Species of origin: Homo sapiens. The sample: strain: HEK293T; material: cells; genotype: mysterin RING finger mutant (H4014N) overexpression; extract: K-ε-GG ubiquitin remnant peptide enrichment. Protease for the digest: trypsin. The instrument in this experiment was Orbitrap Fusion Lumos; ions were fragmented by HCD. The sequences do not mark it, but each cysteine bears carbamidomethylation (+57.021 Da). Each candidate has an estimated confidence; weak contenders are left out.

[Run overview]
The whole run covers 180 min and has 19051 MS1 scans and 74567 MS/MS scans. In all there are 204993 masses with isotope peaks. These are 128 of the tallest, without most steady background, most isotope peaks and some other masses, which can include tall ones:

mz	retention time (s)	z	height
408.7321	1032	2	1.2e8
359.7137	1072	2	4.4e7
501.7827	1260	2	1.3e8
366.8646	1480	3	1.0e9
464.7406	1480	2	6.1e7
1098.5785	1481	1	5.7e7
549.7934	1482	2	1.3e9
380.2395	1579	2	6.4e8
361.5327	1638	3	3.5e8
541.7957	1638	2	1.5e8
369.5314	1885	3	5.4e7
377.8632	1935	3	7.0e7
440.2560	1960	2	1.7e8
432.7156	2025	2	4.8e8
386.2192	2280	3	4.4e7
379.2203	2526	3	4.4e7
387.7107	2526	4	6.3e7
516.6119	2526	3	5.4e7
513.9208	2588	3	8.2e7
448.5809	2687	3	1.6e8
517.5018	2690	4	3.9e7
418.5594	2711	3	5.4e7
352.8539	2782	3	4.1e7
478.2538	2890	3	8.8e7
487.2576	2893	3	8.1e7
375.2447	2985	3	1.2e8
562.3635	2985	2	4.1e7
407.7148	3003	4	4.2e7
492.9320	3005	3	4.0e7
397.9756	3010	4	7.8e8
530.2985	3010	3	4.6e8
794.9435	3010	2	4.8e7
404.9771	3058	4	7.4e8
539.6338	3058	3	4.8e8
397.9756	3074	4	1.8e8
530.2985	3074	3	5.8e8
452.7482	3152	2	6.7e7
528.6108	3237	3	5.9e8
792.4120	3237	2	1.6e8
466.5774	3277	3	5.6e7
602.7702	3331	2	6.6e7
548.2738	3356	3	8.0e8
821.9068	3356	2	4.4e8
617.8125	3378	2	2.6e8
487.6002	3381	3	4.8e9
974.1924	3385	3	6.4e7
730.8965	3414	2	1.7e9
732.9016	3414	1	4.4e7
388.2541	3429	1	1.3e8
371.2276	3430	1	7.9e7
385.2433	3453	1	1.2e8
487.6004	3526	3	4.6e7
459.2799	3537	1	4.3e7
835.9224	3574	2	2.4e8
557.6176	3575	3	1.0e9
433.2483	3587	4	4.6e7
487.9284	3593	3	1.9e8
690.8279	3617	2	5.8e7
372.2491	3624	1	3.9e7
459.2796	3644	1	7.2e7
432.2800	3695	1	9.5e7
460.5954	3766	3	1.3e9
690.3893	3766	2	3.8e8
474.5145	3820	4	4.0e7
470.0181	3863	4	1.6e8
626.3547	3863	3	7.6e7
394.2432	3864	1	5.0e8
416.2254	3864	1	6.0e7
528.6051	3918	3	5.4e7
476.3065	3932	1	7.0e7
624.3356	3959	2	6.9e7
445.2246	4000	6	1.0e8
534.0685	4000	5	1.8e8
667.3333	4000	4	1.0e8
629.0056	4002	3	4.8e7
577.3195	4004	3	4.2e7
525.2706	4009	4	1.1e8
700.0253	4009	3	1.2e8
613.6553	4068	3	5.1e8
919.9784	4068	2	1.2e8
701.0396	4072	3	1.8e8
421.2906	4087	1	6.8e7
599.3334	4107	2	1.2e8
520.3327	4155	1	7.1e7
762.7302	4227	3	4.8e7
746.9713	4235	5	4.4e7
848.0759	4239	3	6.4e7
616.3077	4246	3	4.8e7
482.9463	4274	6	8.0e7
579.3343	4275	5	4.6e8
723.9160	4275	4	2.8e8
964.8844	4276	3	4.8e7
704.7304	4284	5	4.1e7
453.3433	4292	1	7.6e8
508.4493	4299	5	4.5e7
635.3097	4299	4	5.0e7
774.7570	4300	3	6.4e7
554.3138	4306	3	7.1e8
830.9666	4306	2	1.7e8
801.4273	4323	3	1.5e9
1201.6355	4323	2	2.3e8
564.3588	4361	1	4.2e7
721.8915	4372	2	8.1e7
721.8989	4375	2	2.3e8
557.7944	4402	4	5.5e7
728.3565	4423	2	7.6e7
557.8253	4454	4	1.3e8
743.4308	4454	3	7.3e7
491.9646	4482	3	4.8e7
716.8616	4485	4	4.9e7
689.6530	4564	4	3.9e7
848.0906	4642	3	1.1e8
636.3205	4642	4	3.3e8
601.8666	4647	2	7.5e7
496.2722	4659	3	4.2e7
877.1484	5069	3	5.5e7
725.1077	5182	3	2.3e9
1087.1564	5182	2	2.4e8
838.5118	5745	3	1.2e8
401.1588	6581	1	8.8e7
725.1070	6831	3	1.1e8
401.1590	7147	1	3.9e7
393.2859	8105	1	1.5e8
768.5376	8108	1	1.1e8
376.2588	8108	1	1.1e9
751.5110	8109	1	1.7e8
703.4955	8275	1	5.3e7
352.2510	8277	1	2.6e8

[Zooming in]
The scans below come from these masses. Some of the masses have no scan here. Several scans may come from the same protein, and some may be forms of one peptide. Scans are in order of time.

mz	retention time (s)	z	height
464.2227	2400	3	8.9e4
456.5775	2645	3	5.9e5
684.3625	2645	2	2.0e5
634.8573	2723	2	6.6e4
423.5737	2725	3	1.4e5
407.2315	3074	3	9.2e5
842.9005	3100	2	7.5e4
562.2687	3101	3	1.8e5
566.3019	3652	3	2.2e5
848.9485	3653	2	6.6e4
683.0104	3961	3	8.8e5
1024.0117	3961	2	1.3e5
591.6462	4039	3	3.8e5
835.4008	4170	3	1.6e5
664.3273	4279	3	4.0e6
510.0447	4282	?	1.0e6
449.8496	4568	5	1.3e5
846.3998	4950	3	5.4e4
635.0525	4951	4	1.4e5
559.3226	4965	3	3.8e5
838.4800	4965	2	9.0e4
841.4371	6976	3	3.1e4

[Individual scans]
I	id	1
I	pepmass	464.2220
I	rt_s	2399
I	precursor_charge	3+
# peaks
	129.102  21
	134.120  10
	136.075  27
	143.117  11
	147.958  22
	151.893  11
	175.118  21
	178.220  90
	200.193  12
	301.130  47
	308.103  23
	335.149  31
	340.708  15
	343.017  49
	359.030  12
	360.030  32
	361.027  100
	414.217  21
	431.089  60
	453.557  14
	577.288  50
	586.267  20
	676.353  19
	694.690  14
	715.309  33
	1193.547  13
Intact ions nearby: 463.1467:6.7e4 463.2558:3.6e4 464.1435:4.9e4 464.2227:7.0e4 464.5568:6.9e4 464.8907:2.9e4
Peak labels: 175.118 y1 +R; 335.149 y2 +C; 577.288 y3 +K[GG]; 676.353 y4 +V; 301.130 b2 +YH; 414.217 b3 +I; 586.267 b5 +GD; 715.309 b6 +E; 136.075 immonium Y
Hits:
  YHIGDEVK[GG]CR, probability 99%
Protein: Protein RRP5 homolog (PDCD11, Q14690)

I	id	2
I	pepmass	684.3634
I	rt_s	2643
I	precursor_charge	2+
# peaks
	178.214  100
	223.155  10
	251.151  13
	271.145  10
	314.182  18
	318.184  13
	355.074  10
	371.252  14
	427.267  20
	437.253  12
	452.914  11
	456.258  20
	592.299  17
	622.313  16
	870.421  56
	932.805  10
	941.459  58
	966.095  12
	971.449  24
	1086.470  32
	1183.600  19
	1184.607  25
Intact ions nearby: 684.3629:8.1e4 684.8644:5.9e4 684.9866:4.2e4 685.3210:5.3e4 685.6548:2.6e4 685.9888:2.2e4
Peak labels: 456.258 y4; 870.421 y7 +WNN; 941.459 y8 +A; 1183.600 y9 +K[GG]; 592.299 y9(2+); 427.267 b3 +AIK[GG]; 1184.607 y9 iso1
Hits:
  AIK[GG]AWNNPSPR, probability 90%
Protein: Ribosomal biogenesis protein LAS1L (LAS1L, Q9Y4W2)

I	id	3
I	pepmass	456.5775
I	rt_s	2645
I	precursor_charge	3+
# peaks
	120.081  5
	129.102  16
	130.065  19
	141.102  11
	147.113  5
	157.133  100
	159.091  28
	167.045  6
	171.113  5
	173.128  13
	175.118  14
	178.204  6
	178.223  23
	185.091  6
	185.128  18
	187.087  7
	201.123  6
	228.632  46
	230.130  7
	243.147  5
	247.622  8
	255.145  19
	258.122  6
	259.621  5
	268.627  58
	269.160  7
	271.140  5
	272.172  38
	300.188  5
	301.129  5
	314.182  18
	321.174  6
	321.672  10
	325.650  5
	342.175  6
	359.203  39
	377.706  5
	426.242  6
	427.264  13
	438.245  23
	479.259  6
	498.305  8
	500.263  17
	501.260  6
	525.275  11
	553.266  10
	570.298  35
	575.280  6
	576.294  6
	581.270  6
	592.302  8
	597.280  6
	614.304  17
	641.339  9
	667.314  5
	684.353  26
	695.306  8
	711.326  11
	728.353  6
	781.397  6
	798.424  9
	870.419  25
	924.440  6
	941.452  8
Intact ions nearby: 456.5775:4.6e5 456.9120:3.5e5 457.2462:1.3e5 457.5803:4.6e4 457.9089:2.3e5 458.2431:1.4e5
Same neutral mass as scan 2, in a different charge state and at about the same time. Recurring here: that scan's b3, y7, y8 and y9(2+).
Peak labels: 175.118 y1 +R; 272.172 y2 +P; 359.203 y3 +S; 228.632 y4(2+) +P; 570.298 y5 +N; 870.419 y7 +WN; 941.452 y8 +A; 592.302 y9(2+) +K[GG]; 185.128 b2 +AI; 427.264 b3 +K[GG]; 498.305 b4 +A; 798.424 b6 +WN; 255.145 y2-17; 342.175 y3-17; 438.245 y4-18; 553.266 y5-17; 667.314 y6-17; 781.397 b6-17; 157.133 a2; 185.091 int PS; 230.130 int AW-28; 258.122 int AW; 301.129 int WN; 314.182 int K[GG]A; 500.263 int K[GG]AW; 614.304 int K[GG]AWN; 159.091 immonium W
Hits:
  AIK[GG]AWNNPSPR, probability 99%
Protein: Ribosomal biogenesis protein LAS1L (LAS1L, Q9Y4W2)

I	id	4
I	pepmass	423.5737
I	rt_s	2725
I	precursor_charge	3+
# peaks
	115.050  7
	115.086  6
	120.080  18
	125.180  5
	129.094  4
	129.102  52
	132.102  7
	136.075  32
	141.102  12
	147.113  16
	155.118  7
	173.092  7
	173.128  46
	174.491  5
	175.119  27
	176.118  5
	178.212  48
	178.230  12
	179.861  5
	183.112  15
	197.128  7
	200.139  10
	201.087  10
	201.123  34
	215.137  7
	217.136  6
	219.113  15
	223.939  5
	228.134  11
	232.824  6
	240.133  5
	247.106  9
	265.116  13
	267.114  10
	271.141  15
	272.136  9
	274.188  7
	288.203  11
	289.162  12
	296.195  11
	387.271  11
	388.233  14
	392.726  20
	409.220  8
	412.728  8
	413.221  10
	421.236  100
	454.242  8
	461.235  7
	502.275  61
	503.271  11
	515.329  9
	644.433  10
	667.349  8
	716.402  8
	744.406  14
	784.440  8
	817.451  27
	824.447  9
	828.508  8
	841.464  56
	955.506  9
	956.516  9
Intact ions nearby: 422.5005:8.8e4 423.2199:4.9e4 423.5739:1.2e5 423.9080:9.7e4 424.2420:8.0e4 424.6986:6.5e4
Peak labels: 175.119 y1 +R; 289.162 y2 +N; 388.233 y3 +V; 502.275 y4 +N; 744.406 y5 +K[GG]; 841.464 y6 +P; 421.236 y6(2+); 955.506 y7 +N; 201.123 b2 +LS; 272.136 y2-17; 183.112 b2-18; 296.195 b3-18; 173.128 a2; 200.139 int LN-28; 228.134 int LN; 454.242 int NPK[GG]; 667.349 int PK[GG]NVN; 956.516 y7 iso1
Hits:
  LSLNPK[GG]NVNR, probability 99%
Protein: Protein RRP5 homolog (PDCD11, Q14690)

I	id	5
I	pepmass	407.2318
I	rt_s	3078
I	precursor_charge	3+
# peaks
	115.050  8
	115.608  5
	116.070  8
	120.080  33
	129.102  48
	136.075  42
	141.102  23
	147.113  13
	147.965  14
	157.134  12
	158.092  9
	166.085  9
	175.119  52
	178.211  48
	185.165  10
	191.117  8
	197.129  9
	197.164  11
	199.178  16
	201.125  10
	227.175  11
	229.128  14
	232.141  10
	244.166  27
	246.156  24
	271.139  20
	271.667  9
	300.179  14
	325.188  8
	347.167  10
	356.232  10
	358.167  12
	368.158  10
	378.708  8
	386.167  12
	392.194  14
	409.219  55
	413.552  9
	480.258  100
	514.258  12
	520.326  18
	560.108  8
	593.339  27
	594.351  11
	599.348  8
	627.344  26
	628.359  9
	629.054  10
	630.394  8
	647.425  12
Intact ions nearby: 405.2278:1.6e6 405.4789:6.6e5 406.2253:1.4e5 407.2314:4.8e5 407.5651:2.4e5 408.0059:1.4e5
Peak labels: 175.119 y1 +R; 246.156 y2 +A; 409.219 y3 +Y; 480.258 y4 +A; 593.339 y5 +L; 356.232 b2 +LK[GG]; 627.344 b5 +DGV; 158.092 y1-17; 229.128 y2-17; 392.194 y3-17; 599.348 a5; 514.258 int K[GG]DGV; 136.075 immonium Y
Hits:
  LK[GG]DGVLAYAR, probability 99%
Protein: Protein RRP5 homolog (PDCD11, Q14690)

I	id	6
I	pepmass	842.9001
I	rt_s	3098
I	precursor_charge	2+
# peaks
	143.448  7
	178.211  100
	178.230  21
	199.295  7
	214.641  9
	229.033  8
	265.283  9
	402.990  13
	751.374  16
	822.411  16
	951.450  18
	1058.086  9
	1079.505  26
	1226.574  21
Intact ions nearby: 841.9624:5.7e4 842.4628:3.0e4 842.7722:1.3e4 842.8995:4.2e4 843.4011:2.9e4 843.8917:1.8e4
Peak labels: 751.374 y6; 822.411 y7 +A; 951.450 y8 +E; 1079.505 y9 +Q; 1226.574 y10 +F
Hits:
  SEK[GG]FQEAGELYNR, probability 90%
Protein: Protein RRP5 homolog (PDCD11, Q14690)

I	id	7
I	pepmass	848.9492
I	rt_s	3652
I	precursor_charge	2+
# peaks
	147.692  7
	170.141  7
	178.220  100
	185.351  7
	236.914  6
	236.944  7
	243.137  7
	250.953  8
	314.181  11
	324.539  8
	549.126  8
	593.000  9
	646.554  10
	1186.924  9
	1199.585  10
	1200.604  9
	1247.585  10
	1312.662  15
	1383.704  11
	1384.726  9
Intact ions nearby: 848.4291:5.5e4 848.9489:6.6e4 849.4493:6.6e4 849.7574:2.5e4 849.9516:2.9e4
Peak labels: 1199.585 y10; 1312.662 y11 +I; 1383.704 y12 +A; 314.181 b2 +AK[GG]
Hits:
  AK[GG]AIFENTLSTYPK, probability 60%
  something else, probability 40%
Protein: Protein RRP5 homolog (PDCD11, Q14690), if the peptide is right

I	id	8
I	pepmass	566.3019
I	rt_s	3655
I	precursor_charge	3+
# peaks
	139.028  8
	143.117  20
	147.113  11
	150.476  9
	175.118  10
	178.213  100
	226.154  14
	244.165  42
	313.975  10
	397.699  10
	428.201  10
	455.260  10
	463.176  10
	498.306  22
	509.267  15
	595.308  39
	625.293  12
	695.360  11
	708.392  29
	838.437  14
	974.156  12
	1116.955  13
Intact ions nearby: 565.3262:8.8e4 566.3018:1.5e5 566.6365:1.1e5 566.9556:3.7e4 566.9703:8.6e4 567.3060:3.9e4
Peak labels: 147.113 y1 +K; 244.165 y2 +P; 595.308 y5 +STY; 708.392 y6 +L; 498.306 b4; 226.154 y2-18
Hits:
  AK[GG]AIFENTLSTYPK, probability 90%
Protein: Protein RRP5 homolog (PDCD11, Q14690)

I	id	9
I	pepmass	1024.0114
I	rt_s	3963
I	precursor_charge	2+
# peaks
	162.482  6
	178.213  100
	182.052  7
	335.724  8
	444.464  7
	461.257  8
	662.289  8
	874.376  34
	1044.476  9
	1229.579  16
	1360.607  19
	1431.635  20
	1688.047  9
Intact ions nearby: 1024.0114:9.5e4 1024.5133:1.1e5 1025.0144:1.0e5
Peak labels: 662.289 y5; 874.376 y7 +PD; 1044.476 y9 +GL; 1229.579 y11 +GQ; 1360.607 y12 +M; 1431.635 y13 +A
Hits:
  IIFK[GG]AMGQGLPDEEQEK, probability 90%
Protein: Ribosomal biogenesis protein LAS1L (LAS1L, Q9Y4W2)

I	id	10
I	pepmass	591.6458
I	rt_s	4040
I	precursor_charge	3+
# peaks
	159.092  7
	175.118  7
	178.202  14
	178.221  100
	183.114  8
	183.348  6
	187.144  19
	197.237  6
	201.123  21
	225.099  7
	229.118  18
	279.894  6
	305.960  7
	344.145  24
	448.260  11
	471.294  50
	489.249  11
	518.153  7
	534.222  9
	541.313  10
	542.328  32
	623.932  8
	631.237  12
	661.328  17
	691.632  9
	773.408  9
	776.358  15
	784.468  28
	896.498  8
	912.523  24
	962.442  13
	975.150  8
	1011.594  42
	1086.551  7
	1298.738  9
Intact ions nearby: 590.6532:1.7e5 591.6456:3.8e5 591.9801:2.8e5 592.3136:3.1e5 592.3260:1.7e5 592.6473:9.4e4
Peak labels: 471.294 y4; 542.328 y5 +A; 784.468 y6 +K[GG]; 912.523 y7 +Q; 1011.594 y8 +V; 1298.738 y11 +SSI; 229.118 b2 +LD; 344.145 b3 +D; 631.237 b6-18; 201.123 a2; 541.313 int VQK[GG]A
Hits:
  LDDMSSIVQK[GG]APNLK, probability 99%
Protein: Nuclear RNA export factor 1 (NXF1, Q9UBU9)

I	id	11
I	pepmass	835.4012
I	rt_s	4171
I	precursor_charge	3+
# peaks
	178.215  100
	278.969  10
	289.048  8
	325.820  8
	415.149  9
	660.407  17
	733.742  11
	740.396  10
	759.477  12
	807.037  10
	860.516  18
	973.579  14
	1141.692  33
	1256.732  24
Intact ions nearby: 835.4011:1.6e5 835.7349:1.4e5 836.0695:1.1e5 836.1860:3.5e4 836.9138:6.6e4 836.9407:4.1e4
Peak labels: 660.407 y5; 759.477 y6 +V; 860.516 y7 +T; 1141.692 y10 +PAL; 1256.732 y11 +D; 415.149 b4-18
Hits:
  DSETVDEDEEVDPALTVGTIK[GG]K, probability 60%
  something else, probability 40%
Protein: Protein RRP5 homolog (PDCD11, Q14690), if the peptide is right

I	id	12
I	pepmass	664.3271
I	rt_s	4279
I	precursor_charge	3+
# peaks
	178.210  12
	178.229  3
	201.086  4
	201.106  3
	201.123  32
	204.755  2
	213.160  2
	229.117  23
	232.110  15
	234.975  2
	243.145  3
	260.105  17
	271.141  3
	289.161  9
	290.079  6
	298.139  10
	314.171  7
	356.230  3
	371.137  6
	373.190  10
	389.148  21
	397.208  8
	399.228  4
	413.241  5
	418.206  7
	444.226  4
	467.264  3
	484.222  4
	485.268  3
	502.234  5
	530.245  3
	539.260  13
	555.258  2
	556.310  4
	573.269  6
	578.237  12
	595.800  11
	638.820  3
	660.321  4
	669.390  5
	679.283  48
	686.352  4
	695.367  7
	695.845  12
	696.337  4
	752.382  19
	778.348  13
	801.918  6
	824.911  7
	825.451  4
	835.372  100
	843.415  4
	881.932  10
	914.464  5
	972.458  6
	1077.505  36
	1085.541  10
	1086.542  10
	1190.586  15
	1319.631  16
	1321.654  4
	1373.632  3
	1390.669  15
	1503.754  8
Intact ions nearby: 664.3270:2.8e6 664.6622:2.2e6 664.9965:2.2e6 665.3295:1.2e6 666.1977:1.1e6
Peak labels: 289.161 y2 +NR; 418.206 y3 +E; 578.237 y4 +C; 679.283 y5 +T; 778.348 y6 +V; 835.372 y7 +G; 1077.505 y8 +K[GG]; 539.260 y8(2+); 1190.586 y9 +L; 595.800 y9(2+); 1319.631 y10 +E; 660.321 y10(2+); 1390.669 y11 +A; 695.845 y11(2+); 1503.754 y12 +L; 752.382 y12(2+); 801.918 y13(2+) +V; 881.932 y14(2+) +C; 229.117 b2 +VE; 389.148 b3 +C; 914.464 b8; 1373.632 y11-17; 371.137 b3-18; 201.123 a2; 201.086 int AE; 213.160 int VL; 232.110 int CV-28; 260.105 int CV; 290.079 int EC; 314.171 int LAE; 356.230 int LK[GG]; 373.190 int CVL; 413.241 int VLAE; 444.226 int CVLA; 467.264 int ELK[GG]-18; 485.268 int ELK[GG]; 502.234 int ECVL; 556.310 int AELK[GG]
Hits:
  VECVLAELK[GG]GVTCENR, probability 99%
Protein: Ribosomal biogenesis protein LAS1L (LAS1L, Q9Y4W2)

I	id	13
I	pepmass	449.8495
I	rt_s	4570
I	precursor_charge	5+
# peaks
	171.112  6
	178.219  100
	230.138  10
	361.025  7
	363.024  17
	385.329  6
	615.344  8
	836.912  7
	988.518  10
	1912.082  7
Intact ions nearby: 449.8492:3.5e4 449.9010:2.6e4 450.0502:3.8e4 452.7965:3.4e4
Peak labels: 615.344 y4; 988.518 y7 +MKN; 171.112 b2 +GL
Hits:
  GLVPPMHLADILMKNPEK[GG]K, probability 30%
  GLVPPMHLADILMK[GG]NPEKK, probability 25%
  something else, probability 45%
Localization is not certain.
Protein: Protein RRP5 homolog (PDCD11, Q14690), if the peptide is right

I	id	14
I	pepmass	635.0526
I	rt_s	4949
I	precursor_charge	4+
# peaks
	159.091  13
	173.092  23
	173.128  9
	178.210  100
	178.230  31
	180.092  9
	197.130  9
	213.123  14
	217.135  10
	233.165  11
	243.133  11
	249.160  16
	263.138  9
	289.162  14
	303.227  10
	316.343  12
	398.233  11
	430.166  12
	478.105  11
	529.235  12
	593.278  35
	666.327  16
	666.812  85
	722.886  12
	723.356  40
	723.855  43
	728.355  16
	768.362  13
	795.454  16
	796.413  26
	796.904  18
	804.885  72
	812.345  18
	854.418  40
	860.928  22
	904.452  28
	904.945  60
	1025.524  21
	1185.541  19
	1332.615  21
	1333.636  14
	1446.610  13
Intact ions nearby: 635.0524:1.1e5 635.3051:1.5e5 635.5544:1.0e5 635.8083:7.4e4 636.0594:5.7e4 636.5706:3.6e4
Peak labels: 795.454 y5; 398.233 y5(2+); 1025.524 y7 +DD; 1185.541 y8 +C; 593.278 y8(2+); 1332.615 y9 +F; 666.812 y9(2+); 723.356 y10(2+) +L; 804.885 y11(2+) +Y; 854.418 y12(2+) +V; 904.945 y13(2+) +T; 173.092 a2; 263.138 int VY; 159.091 immonium W; 723.855 y10(2+) iso1
Hits:
  AEWDQVTVYLFCDDHK[GG]LQR, probability 90%
Protein: Ribosomal biogenesis protein LAS1L (LAS1L, Q9Y4W2)

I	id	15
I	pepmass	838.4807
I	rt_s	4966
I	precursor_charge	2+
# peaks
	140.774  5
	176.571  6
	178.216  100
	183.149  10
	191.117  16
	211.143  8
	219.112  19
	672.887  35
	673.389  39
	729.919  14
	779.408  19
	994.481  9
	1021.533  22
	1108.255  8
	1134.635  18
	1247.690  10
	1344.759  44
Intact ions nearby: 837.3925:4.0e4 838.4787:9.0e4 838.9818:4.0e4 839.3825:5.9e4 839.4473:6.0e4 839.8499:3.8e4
Peak labels: 779.408 y6; 1021.533 y7 +K[GG]; 1134.635 y8 +L; 1247.690 y9 +L; 1344.759 y10 +P; 672.887 y10(2+); 219.112 b2 +AF; 191.117 a2; 183.149 int LP-28; 211.143 int LP; 673.389 y10(2+) iso1
Hits:
  AFLPLLK[GG]AQEYIR, probability 99%
Protein: Protein RRP5 homolog (PDCD11, Q14690)

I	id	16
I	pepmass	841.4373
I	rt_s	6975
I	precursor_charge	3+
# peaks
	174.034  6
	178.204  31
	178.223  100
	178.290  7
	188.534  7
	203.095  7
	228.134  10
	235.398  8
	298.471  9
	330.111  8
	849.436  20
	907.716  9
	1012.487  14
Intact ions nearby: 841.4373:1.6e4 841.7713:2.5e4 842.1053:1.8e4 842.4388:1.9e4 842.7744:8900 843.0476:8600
Peak labels: 849.436 y8; 1012.487 y9 +Y; 228.134 b2 +LN
Hits:
  LNVWVALLNLENMYGSQESLTK, probability 60%
  something else, probability 40%
Protein: Protein RRP5 homolog (PDCD11, Q14690), if the peptide is right

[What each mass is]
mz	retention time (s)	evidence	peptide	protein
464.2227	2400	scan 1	YHIGDEVK[GG]CR	PDCD11
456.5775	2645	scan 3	AIK[GG]AWNNPSPR	LAS1L
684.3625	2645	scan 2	AIK[GG]AWNNPSPR	LAS1L
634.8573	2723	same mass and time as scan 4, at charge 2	LSLNPK[GG]NVNR	PDCD11
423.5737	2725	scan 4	LSLNPK[GG]NVNR	PDCD11
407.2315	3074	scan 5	LK[GG]DGVLAYAR	PDCD11
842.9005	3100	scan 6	SEK[GG]FQEAGELYNR	PDCD11
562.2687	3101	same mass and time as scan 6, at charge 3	SEK[GG]FQEAGELYNR	PDCD11
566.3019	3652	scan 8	AK[GG]AIFENTLSTYPK	PDCD11
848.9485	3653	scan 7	AK[GG]AIFENTLSTYPK (uncertain)	PDCD11, if the peptide is right
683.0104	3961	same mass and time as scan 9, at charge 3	IIFK[GG]AMGQGLPDEEQEK	LAS1L
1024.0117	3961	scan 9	IIFK[GG]AMGQGLPDEEQEK	LAS1L
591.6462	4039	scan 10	LDDMSSIVQK[GG]APNLK	NXF1
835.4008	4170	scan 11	DSETVDEDEEVDPALTVGTIK[GG]K (uncertain)	PDCD11, if the peptide is right
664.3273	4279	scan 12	VECVLAELK[GG]GVTCENR	LAS1L
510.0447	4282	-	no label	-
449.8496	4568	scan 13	GLVPPMHLADILMKNPEK[GG]K (only a guess)	PDCD11, if the peptide is right
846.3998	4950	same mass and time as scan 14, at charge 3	AEWDQVTVYLFCDDHK[GG]LQR	LAS1L
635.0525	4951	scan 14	AEWDQVTVYLFCDDHK[GG]LQR	LAS1L
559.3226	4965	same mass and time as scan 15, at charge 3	AFLPLLK[GG]AQEYIR	PDCD11
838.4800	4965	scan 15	AFLPLLK[GG]AQEYIR	PDCD11
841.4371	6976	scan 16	LNVWVALLNLENMYGSQESLTK (uncertain)	PDCD11, if the peptide is right

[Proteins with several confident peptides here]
- Scans 1, 4, 5, 6, 8 and 15: 6 peptides of Protein RRP5 homolog (PDCD11, Q14690). These scans cover residues 168-177, 213-225, 386-395, 497-506, 1704-1716 and 1780-1793 of its 1871 residues. Scans 7, 11, 13 and 16 may belong here too.
- Scans 2, 3, 9, 12 and 14: 4 peptides of Ribosomal biogenesis protein LAS1L (LAS1L, Q9Y4W2). These scans cover residues 49-67, 293-319 and 483-499 of its 734 residues.